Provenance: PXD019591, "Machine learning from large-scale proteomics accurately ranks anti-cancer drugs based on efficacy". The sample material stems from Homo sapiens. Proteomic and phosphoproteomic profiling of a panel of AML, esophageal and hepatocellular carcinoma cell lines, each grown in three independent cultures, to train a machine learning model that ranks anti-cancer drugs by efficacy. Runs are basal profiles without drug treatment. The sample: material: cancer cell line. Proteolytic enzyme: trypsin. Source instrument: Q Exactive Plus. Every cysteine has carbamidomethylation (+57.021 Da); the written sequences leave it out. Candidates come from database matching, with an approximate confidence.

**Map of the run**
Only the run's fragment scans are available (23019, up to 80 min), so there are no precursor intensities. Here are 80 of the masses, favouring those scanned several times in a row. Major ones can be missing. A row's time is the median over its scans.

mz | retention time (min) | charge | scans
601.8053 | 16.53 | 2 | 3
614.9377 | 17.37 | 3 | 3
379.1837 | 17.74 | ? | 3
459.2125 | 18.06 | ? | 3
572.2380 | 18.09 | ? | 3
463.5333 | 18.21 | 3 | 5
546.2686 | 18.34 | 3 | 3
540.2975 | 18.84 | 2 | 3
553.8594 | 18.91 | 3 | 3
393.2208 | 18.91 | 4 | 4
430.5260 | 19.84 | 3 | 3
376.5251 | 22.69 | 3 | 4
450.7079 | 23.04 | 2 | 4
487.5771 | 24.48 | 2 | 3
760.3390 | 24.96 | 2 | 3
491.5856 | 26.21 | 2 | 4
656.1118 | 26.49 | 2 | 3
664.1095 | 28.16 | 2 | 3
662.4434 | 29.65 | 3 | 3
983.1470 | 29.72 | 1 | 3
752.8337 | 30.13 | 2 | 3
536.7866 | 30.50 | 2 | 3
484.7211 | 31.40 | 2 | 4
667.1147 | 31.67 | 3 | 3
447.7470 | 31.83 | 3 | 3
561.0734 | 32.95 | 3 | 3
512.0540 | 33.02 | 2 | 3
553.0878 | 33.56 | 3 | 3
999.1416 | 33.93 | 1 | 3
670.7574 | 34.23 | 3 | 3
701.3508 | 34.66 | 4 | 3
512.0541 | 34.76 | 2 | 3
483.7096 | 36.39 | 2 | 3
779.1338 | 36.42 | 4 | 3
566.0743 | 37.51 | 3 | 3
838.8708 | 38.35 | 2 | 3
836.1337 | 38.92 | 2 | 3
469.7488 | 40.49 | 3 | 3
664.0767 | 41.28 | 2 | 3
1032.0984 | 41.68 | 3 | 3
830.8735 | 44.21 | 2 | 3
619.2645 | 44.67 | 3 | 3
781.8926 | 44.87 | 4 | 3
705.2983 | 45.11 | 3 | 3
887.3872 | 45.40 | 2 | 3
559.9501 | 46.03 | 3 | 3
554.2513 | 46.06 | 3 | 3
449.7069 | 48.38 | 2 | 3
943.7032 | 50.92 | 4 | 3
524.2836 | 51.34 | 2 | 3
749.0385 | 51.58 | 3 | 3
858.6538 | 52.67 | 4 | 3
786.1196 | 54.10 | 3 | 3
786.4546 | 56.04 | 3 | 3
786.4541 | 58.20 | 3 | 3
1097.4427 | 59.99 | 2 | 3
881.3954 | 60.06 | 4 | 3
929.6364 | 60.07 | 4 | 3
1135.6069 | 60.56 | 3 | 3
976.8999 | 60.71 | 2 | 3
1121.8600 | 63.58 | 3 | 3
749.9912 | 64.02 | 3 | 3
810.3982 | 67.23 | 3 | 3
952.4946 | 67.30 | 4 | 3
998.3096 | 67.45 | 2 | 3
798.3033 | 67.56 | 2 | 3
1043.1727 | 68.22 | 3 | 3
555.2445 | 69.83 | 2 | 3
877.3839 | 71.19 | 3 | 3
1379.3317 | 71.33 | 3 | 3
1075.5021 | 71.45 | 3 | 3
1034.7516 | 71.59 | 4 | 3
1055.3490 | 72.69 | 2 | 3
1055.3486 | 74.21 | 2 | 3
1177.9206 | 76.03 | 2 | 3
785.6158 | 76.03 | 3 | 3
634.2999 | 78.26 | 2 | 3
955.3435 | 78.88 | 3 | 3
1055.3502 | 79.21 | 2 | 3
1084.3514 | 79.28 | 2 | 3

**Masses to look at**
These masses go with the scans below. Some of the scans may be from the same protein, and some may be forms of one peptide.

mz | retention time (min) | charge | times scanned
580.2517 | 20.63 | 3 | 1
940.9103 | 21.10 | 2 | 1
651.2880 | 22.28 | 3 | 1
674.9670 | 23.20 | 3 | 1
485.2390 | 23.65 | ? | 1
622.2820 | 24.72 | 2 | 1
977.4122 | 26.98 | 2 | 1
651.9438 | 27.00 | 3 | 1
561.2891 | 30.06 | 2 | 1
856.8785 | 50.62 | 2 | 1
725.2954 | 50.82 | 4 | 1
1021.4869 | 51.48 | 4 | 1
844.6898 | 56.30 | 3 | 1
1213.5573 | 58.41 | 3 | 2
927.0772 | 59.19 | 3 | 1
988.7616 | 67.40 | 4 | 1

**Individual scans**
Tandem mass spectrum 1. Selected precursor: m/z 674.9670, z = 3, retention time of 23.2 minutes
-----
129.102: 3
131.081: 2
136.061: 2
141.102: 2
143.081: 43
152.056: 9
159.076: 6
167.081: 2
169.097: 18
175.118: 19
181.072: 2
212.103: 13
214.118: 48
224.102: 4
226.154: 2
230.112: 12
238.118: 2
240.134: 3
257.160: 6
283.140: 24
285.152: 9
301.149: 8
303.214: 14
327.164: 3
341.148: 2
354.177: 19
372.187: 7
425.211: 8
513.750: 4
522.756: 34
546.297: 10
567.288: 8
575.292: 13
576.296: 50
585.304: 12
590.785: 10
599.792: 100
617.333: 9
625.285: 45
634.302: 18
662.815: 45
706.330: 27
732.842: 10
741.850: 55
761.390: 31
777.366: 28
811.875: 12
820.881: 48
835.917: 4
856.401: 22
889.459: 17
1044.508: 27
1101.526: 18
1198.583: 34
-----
Sequence: AAAASAASGS[+79.9663]PGPGEGSAGGEKR (prob. 99%)
Protein: Transcription intermediary factor 1-beta (TRIM28, Q13263)
Matched peaks: 131.081 [int(AS-CO)]; 143.081 [b2]; 159.076 [int(AS)]; 175.118 [y1]; 212.103 [int(GPG)]; 214.118 [b3]; 230.112 [int(AAS)]; 257.160 [a4]; 285.152 [b4]; 301.149 [int(AAAS)]; 303.214 [y2]; 354.177 [b5-H2O]; 372.187 [b5]; 425.211 [b6-H2O]; 513.750 [y11-H2O++]; 522.756 [y11++]; 546.297 [y5]; 590.785 [y13-H2O++]; 599.792 [y13++]; 617.333 [y6]; 634.302 [y14-H3PO4++]; 662.815 [y15-H3PO4++]; 706.330 [y16-H3PO4++]; 741.850 [y17-H3PO4++]; 761.390 [y8]; 777.366 [y18-H3PO4++]; 820.881 [y19-H3PO4++]; 856.401 [y20-H3PO4++]; 1044.508 [y11]; 1101.526 [y12]; 1198.583 [y13]

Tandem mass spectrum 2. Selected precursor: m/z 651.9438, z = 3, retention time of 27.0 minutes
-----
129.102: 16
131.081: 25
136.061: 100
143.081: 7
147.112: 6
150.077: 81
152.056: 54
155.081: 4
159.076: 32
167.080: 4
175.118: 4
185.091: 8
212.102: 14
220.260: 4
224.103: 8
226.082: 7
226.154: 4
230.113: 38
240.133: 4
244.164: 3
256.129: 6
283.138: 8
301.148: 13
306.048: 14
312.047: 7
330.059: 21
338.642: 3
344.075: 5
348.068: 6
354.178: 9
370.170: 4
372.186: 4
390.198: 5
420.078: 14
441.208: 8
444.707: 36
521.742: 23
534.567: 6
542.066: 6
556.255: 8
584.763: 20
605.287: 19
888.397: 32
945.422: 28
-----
Sequence: SAAAASAASGS[+79.9663]PGPGEGSAGGEK (prob. 98%)
Protein: Transcription intermediary factor 1-beta (TRIM28, Q13263)
Matched peaks: 129.102 [y1-H2O]; 131.081 [a2]; 143.081 [int(AA)]; 147.112 [y1]; 155.081 [int(PG)]; 159.076 [b2]; 212.102 [b3-H2O]; 230.113 [b3]; 283.138 [b4-H2O]; 301.148 [b4]; 354.178 [b5-H2O]; 372.186 [b5]; 390.198 [y4]; 441.208 [b6-H2O]; 444.707 [y10++]; 521.742 [y12++]; 556.255 [y13-H3PO4++]; 584.763 [y14-H3PO4++]; 605.287 [y7]; 888.397 [y10]; 945.422 [y11]

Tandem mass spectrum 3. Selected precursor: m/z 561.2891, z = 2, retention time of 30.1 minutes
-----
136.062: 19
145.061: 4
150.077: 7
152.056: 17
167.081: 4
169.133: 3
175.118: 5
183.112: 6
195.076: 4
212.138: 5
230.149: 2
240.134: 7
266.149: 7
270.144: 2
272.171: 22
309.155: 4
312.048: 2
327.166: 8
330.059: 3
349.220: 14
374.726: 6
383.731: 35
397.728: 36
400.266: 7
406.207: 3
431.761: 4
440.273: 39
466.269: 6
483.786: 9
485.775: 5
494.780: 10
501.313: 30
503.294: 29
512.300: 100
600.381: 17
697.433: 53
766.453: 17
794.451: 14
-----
Sequence: GSLS[+79.9663]PVTKPR (prob. 99%)
Protein: Isoform 2 of Glutamate receptor-interacting protein 1 (GRIP1, Q9Y3R0-2) (or a close relative)
Matched peaks: 145.061 [b2]; 175.118 [y1]; 230.149 [a3]; 240.134 [b3-H2O]; 272.171 [y2]; 327.166 [b4-H3PO4]; 349.220 [y6++]; 383.731 [y7-H3PO4++]; 400.266 [y3]; 440.273 [y8-H3PO4++]; 483.786 [y9-H3PO4++]; 501.313 [y4]; 512.300 [p-H3PO4++]; 600.381 [y5]; 697.433 [y6]; 766.453 [y7-H3PO4]

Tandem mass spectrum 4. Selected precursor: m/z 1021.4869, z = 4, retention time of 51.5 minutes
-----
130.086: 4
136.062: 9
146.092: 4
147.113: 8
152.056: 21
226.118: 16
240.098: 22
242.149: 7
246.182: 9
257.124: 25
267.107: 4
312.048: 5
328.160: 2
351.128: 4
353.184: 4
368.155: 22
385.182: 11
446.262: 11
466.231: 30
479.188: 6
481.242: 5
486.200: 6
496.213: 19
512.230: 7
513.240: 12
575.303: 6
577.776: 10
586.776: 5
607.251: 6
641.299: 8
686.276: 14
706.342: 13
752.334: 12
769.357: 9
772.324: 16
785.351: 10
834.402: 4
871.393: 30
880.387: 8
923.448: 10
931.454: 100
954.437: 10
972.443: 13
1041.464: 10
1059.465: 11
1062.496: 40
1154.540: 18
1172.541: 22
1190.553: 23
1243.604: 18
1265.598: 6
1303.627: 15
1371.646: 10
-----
Sequence: TQHEEFVTSLAQQQQQQQQQQQQLQMPQMEAEVK (prob. 99%)
Protein: Calcium homeostasis endoplasmic reticulum protein (CHERP, Q8IWX8)
Matched peaks: 130.086 [y1-NH3]; 147.113 [y1]; 226.118 [int(PQ)]; 240.098 [b4-NH3++]; 242.149 [int(QL)]; 246.182 [y2]; 257.124 [int(QQ)]; 267.107 [int(HE)]; 328.160 [int(AQQ)]; 385.182 [int(QQQ)]; 446.262 [y4]; 466.231 [y8++]; 479.188 [b4-NH3]; 486.200 [int(PQME)]; 496.213 [b4]; 513.240 [int(QQQQ)]; 575.303 [y5]; 577.776 [b10-H2O++]; 586.776 [b10++]; 607.251 [b5-H2O]; 686.276 [int(PQMEAE)]; 706.342 [y6]; 772.324 [b6]; 834.402 [y7]; 871.393 [b7]; 931.454 [y8]; 954.437 [b8-H2O]; 972.443 [b8]; 1041.464 [b9-H2O]; 1059.465 [b9]; 1062.496 [y9]; 1154.540 [b10-H2O]; 1172.541 [b10]; 1190.553 [y10]; 1243.604 [b11]; 1303.627 [y11]; 1371.646 [b12]

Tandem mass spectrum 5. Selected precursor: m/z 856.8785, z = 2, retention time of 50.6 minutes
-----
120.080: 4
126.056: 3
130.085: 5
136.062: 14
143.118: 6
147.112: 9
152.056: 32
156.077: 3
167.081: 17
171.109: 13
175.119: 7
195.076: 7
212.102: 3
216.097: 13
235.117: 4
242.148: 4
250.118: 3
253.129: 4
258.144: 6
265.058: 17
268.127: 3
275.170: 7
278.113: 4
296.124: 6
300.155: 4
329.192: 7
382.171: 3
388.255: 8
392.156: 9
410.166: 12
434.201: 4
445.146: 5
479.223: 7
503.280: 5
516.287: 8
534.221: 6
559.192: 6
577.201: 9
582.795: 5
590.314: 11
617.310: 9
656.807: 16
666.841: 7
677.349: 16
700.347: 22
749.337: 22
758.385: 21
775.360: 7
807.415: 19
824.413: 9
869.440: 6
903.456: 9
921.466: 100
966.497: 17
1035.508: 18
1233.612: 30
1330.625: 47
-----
Sequence: TNPS[+79.9663]PTNPFSSDLQK (prob. 99%)
Protein: Protein numb homolog (NUMB, P49757)
Matched peaks: 120.080 [F immonium]; 130.085 [y1-NH3]; 147.112 [y1]; 212.102 [int(NP)]; 216.097 [b2]; 242.148 [int(LQ)]; 258.144 [y2-NH3]; 265.058 [int(PS[+79.9663])]; 275.170 [y2]; 296.124 [b3-NH3]; 382.171 [b4-H3PO4]; 388.255 [y3]; 479.223 [b5-H3PO4]; 503.280 [y4]; 534.221 [int(PFSSD)]; 559.192 [b5-H2O]; 577.201 [b5]; 590.314 [y5]; 617.310 [y11++]; 677.349 [y6]; 700.347 [y13-H3PO4++]; 749.337 [y13++]; 824.413 [y7]; 903.456 [y8-H2O]; 921.466 [y8]; 1035.508 [y9]; 1233.612 [y11]

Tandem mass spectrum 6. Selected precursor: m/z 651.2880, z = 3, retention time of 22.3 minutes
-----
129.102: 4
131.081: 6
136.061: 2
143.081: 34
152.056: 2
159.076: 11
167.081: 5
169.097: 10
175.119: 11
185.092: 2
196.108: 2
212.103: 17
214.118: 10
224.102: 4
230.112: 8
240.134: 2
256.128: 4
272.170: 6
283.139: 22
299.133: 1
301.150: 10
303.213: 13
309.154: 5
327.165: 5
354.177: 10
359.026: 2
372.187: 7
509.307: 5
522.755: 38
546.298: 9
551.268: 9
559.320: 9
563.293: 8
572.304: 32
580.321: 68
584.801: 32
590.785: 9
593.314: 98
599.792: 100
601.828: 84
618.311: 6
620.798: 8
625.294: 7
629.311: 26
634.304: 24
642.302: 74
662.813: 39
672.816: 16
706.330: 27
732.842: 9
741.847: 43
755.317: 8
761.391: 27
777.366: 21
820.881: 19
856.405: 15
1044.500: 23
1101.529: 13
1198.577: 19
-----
Against scan 1, this peptide measures about 71.04 Da lighter. Recurring here: scan 1's y2, y5, y8, y11, y11++, y12, y13 and y13++. Shifted by that mass: that scan's b5 to 301.150 (b4 here).
Sequence: AAASAASGS[+79.9663]PGPGEGSAGGEKR (prob. 99%)
Protein: Transcription intermediary factor 1-beta (TRIM28, Q13263)
Matched peaks: 131.081 [int(AS-CO)]; 143.081 [b2]; 159.076 [int(AS)]; 175.119 [y1]; 196.108 [b3-H2O]; 212.103 [int(GPG)]; 214.118 [b3]; 230.112 [int(AAS)]; 283.139 [b4-H2O]; 301.150 [b4]; 303.213 [y2]; 309.154 [int(PGPG)]; 354.177 [b5-H2O]; 372.187 [b5]; 522.755 [y11++]; 546.298 [y5]; 551.268 [y12++]; 590.785 [y13-H2O++]; 599.792 [y13++]; 634.304 [y14-H3PO4++]; 662.813 [y15-H3PO4++]; 706.330 [y16-H3PO4++]; 741.847 [y17-H3PO4++]; 755.317 [y16++]; 761.391 [y8]; 777.366 [y18-H3PO4++]; 820.881 [y19-H3PO4++]; 856.405 [y20-H3PO4++]; 1044.500 [y11]; 1101.529 [y12]; 1198.577 [y13]

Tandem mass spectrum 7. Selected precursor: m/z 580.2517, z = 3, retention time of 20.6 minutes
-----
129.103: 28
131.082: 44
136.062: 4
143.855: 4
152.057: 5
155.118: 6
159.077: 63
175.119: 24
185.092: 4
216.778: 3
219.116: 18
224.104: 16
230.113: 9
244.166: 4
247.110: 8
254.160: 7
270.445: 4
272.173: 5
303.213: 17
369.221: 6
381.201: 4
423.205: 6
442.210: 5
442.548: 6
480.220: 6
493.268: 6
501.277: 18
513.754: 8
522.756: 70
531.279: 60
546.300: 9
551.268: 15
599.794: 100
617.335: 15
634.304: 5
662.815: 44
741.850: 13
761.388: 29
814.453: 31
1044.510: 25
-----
Compared with scan 6, the neutral mass is about 213.11 Da lighter. Shared peaks include that scan's y1, y2, y5, y8, y11, y11++, y12++ and y13++. Shifted by that mass: that scan's b5 to 159.077 (b2 here).
Sequence: SAASGS[+79.9663]PGPGEGSAGGEKR (prob. 99%)
Protein: Transcription intermediary factor 1-beta (TRIM28, Q13263)
Matched peaks: 131.082 [a2]; 159.077 [b2]; 175.119 [y1]; 230.113 [b3]; 303.213 [y2]; 381.201 [y8++]; 513.754 [y11-H2O++]; 522.756 [y11++]; 546.300 [y5]; 551.268 [y12++]; 599.794 [y13++]; 617.335 [y6]; 634.304 [y14-H3PO4++]; 662.815 [y15-H3PO4++]; 741.850 [y17-H3PO4++]; 761.388 [y8]; 1044.510 [y11]

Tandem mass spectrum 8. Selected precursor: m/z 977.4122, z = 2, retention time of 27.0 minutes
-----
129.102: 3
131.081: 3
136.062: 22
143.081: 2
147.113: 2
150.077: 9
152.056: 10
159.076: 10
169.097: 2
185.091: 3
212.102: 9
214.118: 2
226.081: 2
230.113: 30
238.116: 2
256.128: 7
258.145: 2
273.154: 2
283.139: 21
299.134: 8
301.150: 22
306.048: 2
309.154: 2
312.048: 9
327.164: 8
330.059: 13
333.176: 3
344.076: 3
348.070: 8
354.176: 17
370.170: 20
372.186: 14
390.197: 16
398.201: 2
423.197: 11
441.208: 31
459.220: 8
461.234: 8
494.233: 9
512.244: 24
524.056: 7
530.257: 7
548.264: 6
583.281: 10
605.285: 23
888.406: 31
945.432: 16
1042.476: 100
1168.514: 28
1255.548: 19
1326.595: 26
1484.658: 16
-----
The same neutral mass as scan 2, at another charge and at about the same time. Recurring here: scan 2's b3, b4, b5, y1, y4, y7, y10 and y11.
Sequence: SAAAASAASGS[+79.9663]PGPGEGSAGGEK (prob. 90%); else SAAAASAAS[+79.9663]GSPGPGEGSAGGEK (prob. 10%)
Localization is not certain.
Protein: Transcription intermediary factor 1-beta (TRIM28, Q13263)
Matched peaks for the leading candidate: 129.102 [y1-H2O]; 131.081 [a2]; 143.081 [int(AA)]; 147.113 [y1]; 159.076 [b2]; 212.102 [b3-H2O]; 214.118 [int(AAA)]; 230.113 [b3]; 258.145 [y2-H2O]; 273.154 [a4]; 283.139 [b4-H2O]; 301.150 [b4]; 309.154 [int(PGPG)]; 333.176 [y3]; 354.176 [b5-H2O]; 372.186 [b5]; 390.197 [y4]; 441.208 [b6-H2O]; 459.220 [b6]; 461.234 [y5]; 512.244 [b7-H2O]; 530.257 [b7]; 548.264 [y6]; 583.281 [b8-H2O]; 605.285 [y7]; 888.406 [y10]; 945.432 [y11]; 1042.476 [y12]; 1168.514 [y14-H3PO4]; 1255.548 [y15-H3PO4]; 1326.595 [y16-H3PO4]; 1484.658 [y18-H3PO4]

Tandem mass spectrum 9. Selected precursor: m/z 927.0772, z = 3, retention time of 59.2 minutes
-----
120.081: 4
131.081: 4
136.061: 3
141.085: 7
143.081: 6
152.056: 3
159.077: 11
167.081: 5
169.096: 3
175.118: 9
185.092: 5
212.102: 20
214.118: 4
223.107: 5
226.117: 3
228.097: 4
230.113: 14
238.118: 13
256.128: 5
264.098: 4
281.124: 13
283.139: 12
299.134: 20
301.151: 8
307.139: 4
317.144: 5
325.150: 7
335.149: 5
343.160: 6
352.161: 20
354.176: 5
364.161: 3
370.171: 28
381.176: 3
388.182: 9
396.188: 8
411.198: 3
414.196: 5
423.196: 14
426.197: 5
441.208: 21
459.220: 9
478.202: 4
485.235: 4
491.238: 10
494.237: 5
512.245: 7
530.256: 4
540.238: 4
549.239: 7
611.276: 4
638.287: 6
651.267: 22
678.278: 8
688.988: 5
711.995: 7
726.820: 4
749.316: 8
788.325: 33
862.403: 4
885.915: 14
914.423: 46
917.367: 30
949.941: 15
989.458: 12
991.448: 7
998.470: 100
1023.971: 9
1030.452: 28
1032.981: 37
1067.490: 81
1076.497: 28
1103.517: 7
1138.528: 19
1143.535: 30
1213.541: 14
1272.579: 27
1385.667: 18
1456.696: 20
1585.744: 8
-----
Sequence: ASASAAASS[+79.9663]PAGGGAEALELLEHCGVCR (prob. 98%)
Protein: Transcription intermediary factor 1-beta (TRIM28, Q13263)
Matched peaks: 131.081 [a2]; 143.081 [int(AA)]; 159.077 [b2]; 169.096 [int(PA)]; 175.118 [y1]; 212.102 [b3-H2O]; 214.118 [int(AAA)]; 226.117 [int(PAG)]; 230.113 [b3]; 283.139 [int(PAGG)]; 299.134 [b4-H2O]; 301.151 [int(ASAA)]; 317.144 [b4]; 335.149 [y2]; 370.171 [b5-H2O]; 388.182 [b5]; 411.198 [int(PAGGGA)]; 441.208 [b6-H2O]; 459.220 [b6]; 491.238 [y4]; 512.245 [b7-H2O]; 530.256 [b7]; 651.267 [y5]; 788.325 [y6]; 885.915 [y16++]; 914.423 [y17++]; 917.367 [y7]; 949.941 [y18++]; 989.458 [y19-H2O++]; 998.470 [y19++]; 1030.452 [y8]; 1032.981 [y20-H3PO4++]; 1076.497 [y21-H3PO4++]; 1143.535 [y9]; 1272.579 [y10]; 1385.667 [y11]; 1456.696 [y12]; 1585.744 [y13]

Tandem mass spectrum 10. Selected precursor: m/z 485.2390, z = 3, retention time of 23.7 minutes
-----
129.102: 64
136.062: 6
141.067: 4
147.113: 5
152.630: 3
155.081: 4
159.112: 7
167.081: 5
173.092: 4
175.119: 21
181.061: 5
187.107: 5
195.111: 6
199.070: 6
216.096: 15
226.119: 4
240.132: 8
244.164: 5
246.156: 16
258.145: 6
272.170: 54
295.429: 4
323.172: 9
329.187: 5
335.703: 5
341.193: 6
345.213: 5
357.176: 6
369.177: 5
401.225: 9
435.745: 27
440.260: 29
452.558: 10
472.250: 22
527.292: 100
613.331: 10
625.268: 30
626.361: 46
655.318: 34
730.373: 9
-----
Sequence: KKEQSEVSVS[+79.9663]PR (prob. 99%)
Protein: Arginine/serine-rich coiled-coil protein 2 (RSRC2, Q7L4I2)
Matched peaks: 129.102 [b2++]; 159.112 [int(VS-CO)]; 175.119 [y1]; 187.107 [int(VS)]; 216.096 [int(QS)]; 240.132 [int(KE-H2O)]; 258.145 [int(KE)]; 272.170 [y2]; 341.193 [y3-H3PO4]; 357.176 [b6-NH3++]; 440.260 [y4-H3PO4]; 527.292 [y5-H3PO4]; 625.268 [y5]; 626.361 [y6-H3PO4]; 730.373 [b6]

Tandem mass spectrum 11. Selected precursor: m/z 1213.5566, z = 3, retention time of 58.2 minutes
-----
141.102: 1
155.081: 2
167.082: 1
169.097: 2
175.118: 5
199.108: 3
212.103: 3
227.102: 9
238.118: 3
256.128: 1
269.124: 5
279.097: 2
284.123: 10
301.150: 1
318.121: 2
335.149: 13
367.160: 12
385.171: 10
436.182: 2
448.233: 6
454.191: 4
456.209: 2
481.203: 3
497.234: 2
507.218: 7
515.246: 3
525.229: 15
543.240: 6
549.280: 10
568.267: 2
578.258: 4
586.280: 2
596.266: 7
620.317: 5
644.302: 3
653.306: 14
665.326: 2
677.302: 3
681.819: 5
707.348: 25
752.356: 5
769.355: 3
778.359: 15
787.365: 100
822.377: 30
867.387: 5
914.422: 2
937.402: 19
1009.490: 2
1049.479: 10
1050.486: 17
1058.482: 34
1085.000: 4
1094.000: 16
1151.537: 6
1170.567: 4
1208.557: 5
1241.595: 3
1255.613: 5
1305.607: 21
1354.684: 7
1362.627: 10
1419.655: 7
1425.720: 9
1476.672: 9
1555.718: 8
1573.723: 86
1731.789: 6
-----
Sequence: LAS[+79.9663]PSGSTSSGLEVVAPEGTSAPGGGPGTLDDSATICR (prob. 40%); else LASPSGS[+79.9663]TSSGLEVVAPEGTSAPGGGPGTLDDSATICR (prob. 15%); else LASPSGSTS[+79.9663]SGLEVVAPEGTSAPGGGPGTLDDSATICR (prob. 10%); else LASPS[+79.9663]GSTSSGLEVVAPEGTSAPGGGPGTLDDSATICR (prob. 10%)
Localization is not certain.
Protein: Transcription intermediary factor 1-beta (TRIM28, Q13263), if the peptide is right
Matched peaks for the leading candidate: 141.102 [int(AP-CO)]; 155.081 [int(PG)]; 169.097 [int(AP)]; 175.118 [y1]; 199.108 [int(PE-CO)]; 212.103 [int(PGG)]; 227.102 [int(PE)]; 238.118 [int(SAP-H2O)]; 256.128 [int(SAP)]; 269.124 [int(PGGG)]; 284.123 [int(PEG)]; 318.121 [y2-NH3]; 335.149 [y2]; 385.171 [int(PEGT)]; 448.233 [y3]; 543.240 [int(PEGTSA)]; 549.280 [y4]; 596.266 [y11-NH3++]; 620.317 [y5]; 644.302 [y12-H2O++]; 653.306 [y12++]; 681.819 [y13++]; 707.348 [y6]; 778.359 [y16-H2O++]; 787.365 [y16++]; 822.377 [y7]; 914.422 [b11-H3PO4]; 937.402 [y8]; 1049.479 [y22-H2O++]; 1050.486 [y9]; 1058.482 [y22++]; 1085.000 [y23-H2O++]; 1094.000 [y23++]; 1151.537 [y10]; 1208.557 [y11]; 1255.613 [b14-H3PO4]; 1305.607 [y12]; 1354.684 [b15-H3PO4]; 1362.627 [y13]; 1419.655 [y14]; 1425.720 [b16-H3PO4]; 1476.672 [y15]; 1555.718 [y16-H2O]; 1573.723 [y16]; 1731.789 [y18]

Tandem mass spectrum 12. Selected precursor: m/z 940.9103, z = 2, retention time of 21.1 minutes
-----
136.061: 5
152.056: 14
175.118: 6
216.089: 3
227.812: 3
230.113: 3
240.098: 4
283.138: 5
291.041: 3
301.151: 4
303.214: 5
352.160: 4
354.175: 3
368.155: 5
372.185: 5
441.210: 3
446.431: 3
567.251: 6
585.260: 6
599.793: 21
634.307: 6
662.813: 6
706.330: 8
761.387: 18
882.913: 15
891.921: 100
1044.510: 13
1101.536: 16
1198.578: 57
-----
Against scan 6, the neutral mass is about 71.04 Da lighter. The peaks in common include scan 6's y1, y2, y8, y11, y12, y13 and y13++. Shifted by that mass: that scan's b4 to 230.113 (b3 here), b5 to 301.151 (b4 here).
Sequence: AASAASGS[+79.9663]PGPGEGSAGGEKR (prob. 98%)
Protein: Transcription intermediary factor 1-beta (TRIM28, Q13263)
Matched peaks: 175.118 [y1]; 230.113 [b3]; 283.138 [b4-H2O]; 301.151 [b4]; 303.214 [y2]; 354.175 [b5-H2O]; 372.185 [b5]; 441.210 [b6-H2O]; 585.260 [b8-H3PO4]; 599.793 [y13++]; 634.307 [y14-H3PO4++]; 662.813 [y15-H3PO4++]; 706.330 [y16-H3PO4++]; 761.387 [y8]; 891.921 [p-H3PO4++]; 1044.510 [y11]; 1101.536 [y12]; 1198.578 [y13]

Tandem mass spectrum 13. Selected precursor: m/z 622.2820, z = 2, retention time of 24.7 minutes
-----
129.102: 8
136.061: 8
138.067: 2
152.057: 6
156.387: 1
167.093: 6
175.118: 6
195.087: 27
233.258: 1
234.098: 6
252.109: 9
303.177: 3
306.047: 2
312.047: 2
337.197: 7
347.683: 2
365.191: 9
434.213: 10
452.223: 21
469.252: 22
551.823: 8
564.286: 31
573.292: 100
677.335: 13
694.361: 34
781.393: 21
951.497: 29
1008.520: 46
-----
Sequence: HGGLSPQPS[+79.9663]QR (prob. 99%)
Protein: Integrin alpha-L (ITGAL, P20701)
Matched peaks: 167.093 [a2]; 175.118 [y1]; 195.087 [b2]; 234.098 [b3-H2O]; 252.109 [b3]; 303.177 [y2]; 337.197 [a4]; 347.683 [y6-H3PO4++]; 365.191 [b4]; 434.213 [b5-H2O]; 452.223 [b5]; 469.252 [y4-H3PO4]; 573.292 [p-H3PO4++]; 677.335 [b7]; 694.361 [y6-H3PO4]; 781.393 [y7-H3PO4]; 951.497 [y9-H3PO4]; 1008.520 [y10-H3PO4]

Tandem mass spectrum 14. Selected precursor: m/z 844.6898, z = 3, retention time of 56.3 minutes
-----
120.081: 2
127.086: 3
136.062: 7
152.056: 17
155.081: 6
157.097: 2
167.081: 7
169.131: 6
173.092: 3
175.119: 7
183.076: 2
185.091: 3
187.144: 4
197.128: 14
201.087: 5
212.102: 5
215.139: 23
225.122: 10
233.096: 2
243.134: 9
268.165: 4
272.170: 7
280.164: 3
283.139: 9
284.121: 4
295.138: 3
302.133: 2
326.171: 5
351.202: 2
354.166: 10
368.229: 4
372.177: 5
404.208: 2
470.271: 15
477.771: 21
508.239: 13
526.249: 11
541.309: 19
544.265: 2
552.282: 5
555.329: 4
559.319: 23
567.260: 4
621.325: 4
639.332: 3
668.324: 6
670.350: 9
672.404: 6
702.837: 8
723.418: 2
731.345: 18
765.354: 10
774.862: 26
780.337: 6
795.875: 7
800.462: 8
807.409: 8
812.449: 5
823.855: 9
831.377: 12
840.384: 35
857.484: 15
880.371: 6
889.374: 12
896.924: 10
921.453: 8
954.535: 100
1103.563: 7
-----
Sequence: ELEATIMSGS[+79.9663]TMS[+79.9663]LNHEAPTPR (prob. 80%); else ELEATIMS[+79.9663]GSTMS[+79.9663]LNHEAPTPR (prob. 10%); else ELEATIMSGST[+79.9663]MS[+79.9663]LNHEAPTPR (prob. 5%)
Localization is not certain.
Protein: Isoform 2 of Glutamate receptor-interacting protein 1 (GRIP1, Q9Y3R0-2)
Matched peaks for the leading candidate: 175.119 [y1]; 215.139 [a2]; 225.122 [b2-H2O]; 243.134 [b2]; 272.170 [y2]; 302.133 [int(EAT)]; 354.166 [b3-H2O]; 372.177 [b3]; 404.208 [y7++]; 470.271 [y4]; 526.249 [b5-H2O]; 541.309 [y5]; 544.265 [b5]; 552.282 [y10-H3PO4++]; 639.332 [b6-H2O]; 668.324 [y12-H3PO4++]; 670.350 [y6]; 780.337 [y14-H3PO4++]; 807.409 [y7]; 823.855 [y15-H3PO4++]; 889.374 [y16-H3PO4++]; 921.453 [y8]; 1103.563 [y10-H3PO4]

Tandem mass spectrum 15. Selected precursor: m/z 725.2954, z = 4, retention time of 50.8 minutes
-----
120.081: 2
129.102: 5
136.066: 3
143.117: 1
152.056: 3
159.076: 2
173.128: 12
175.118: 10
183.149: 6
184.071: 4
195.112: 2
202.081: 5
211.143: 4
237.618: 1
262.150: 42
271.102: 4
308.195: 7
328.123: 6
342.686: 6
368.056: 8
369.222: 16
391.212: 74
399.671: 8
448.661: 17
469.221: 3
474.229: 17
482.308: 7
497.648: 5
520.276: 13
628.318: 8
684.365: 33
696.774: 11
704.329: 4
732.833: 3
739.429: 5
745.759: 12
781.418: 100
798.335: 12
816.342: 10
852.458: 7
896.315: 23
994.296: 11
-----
Sequence: S[+79.9663]RS[+79.9663]RS[+79.9663]PT[+79.9663]PPSSAGLGSNSAPPIPDSR (prob. 65%)
Protein: Calcium homeostasis endoplasmic reticulum protein (CHERP, Q8IWX8), if the peptide is right
Matched peaks: 159.076 [int(SA)]; 175.118 [y1]; 183.149 [int(PI-CO)]; 184.071 [int(SN-H2O)]; 195.112 [int(PP)]; 202.081 [int(SN)]; 211.143 [int(PI)]; 237.618 [y4++]; 262.150 [y2]; 308.195 [int(PPI)]; 342.686 [y6++]; 391.212 [y7++]; 474.229 [y4]; 497.648 [b7-H3PO4++]; 520.276 [int(PPIPD)]; 684.365 [y6]; 745.759 [b13-H3PO4++]; 781.418 [y7]; 852.458 [y8]; 994.296 [b7-H3PO4]

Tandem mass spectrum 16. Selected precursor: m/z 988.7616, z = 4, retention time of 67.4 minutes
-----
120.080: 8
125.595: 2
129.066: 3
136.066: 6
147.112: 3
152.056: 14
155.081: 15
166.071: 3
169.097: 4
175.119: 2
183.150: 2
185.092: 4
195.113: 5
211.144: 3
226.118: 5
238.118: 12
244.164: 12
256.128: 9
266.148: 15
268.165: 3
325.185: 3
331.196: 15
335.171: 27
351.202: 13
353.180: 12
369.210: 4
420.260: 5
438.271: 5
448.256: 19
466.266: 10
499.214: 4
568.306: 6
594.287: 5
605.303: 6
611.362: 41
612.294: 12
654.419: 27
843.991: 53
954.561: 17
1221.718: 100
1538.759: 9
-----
Sequence: SPASSSLPAFLPTTHS[+79.9663]PPGPQQPPASLPGLTAQPLLSPK (prob. 25%); else SPASSS[+79.9663]LPAFLPTTHSPPGPQQPPASLPGLTAQPLLSPK (prob. 15%); else SPASS[+79.9663]SLPAFLPTTHSPPGPQQPPASLPGLTAQPLLSPK (prob. 5%); else SPAS[+79.9663]SSLPAFLPTTHSPPGPQQPPASLPGLTAQPLLSPK (prob. 5%)
Localization is not certain.
Protein: Tensin-1 (TNS1, Q9HBL0), if the peptide is right
Matched peaks for the leading candidate: 120.080 [F immonium]; 147.112 [y1]; 155.081 [int(PG)]; 169.097 [int(PA)]; 183.150 [int(LP-CO)]; 185.092 [b2]; 195.113 [int(PP)]; 211.144 [int(LP)]; 226.118 [int(PQ)]; 238.118 [b3-H2O]; 244.164 [y2]; 256.128 [b3]; 266.148 [int(PPA)]; 268.165 [int(LPG)]; 331.196 [y3]; 353.180 [int(PPAS)]; 369.210 [int(SLPA)]; 466.266 [int(PPASL)]; 499.214 [b6-H2O]; 568.306 [int(PGLTAQ)]; 605.303 [int(PPGPQQ)]; 611.362 [y12++]; 612.294 [b7-H2O]; 654.419 [y6]; 843.991 [y17++]; 954.561 [y9]; 1221.718 [y12]

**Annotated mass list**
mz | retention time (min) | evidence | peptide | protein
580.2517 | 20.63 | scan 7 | SAASGS[+79.9663]PGPGEGSAGGEKR | TRIM28
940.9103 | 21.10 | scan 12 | AASAASGS[+79.9663]PGPGEGSAGGEKR | TRIM28
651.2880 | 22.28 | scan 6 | AAASAASGS[+79.9663]PGPGEGSAGGEKR | TRIM28
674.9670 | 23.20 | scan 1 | AAAASAASGS[+79.9663]PGPGEGSAGGEKR | TRIM28
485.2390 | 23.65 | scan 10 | KKEQSEVSVS[+79.9663]PR | RSRC2
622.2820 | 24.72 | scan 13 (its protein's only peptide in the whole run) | HGGLSPQPS[+79.9663]QR | ITGAL (rests on one peptide)
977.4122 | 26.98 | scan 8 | SAAAASAASGS[+79.9663]PGPGEGSAGGEK (site uncertain) | TRIM28
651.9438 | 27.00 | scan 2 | SAAAASAASGS[+79.9663]PGPGEGSAGGEK | TRIM28
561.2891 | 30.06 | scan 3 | GSLS[+79.9663]PVTKPR | GRIP1 (or a close relative)
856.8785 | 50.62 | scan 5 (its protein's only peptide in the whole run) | TNPS[+79.9663]PTNPFSSDLQK | NUMB (rests on one peptide)
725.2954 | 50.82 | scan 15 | S[+79.9663]RS[+79.9663]RS[+79.9663]PT[+79.9663]PPSSAGLGSNSAPPIPDSR (uncertain) | CHERP, if the peptide is right
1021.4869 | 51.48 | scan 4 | TQHEEFVTSLAQQQQQQQQQQQQLQMPQMEAEVK | CHERP
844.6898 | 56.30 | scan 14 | ELEATIMSGS[+79.9663]TMS[+79.9663]LNHEAPTPR (site uncertain) | GRIP1
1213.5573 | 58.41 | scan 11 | LAS[+79.9663]PSGSTSSGLEVVAPEGTSAPGGGPGTLDDSATICR (only a guess) | TRIM28, if the peptide is right
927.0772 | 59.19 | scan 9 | ASASAAASS[+79.9663]PAGGGAEALELLEHCGVCR | TRIM28
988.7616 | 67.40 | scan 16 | SPASSSLPAFLPTTHS[+79.9663]PPGPQQPPASLPGLTAQPLLSPK (only a guess) | TNS1, if the peptide is right

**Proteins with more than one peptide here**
- Scans 1, 2, 6, 7, 8, 9 and 12: 6 peptides of Transcription intermediary factor 1-beta (TRIM28, Q13263). These scans cover residues 9-32 and 42-69 of its 835 residues. Scan 11 may belong here too.
- Scans 3 and 14: 2 peptides of Isoform 2 of Glutamate receptor-interacting protein 1 (GRIP1, Q9Y3R0-2). These scans cover residues 844-853 and 909-930 of its 1113 residues. 1 of the peptides could also come from a close relative.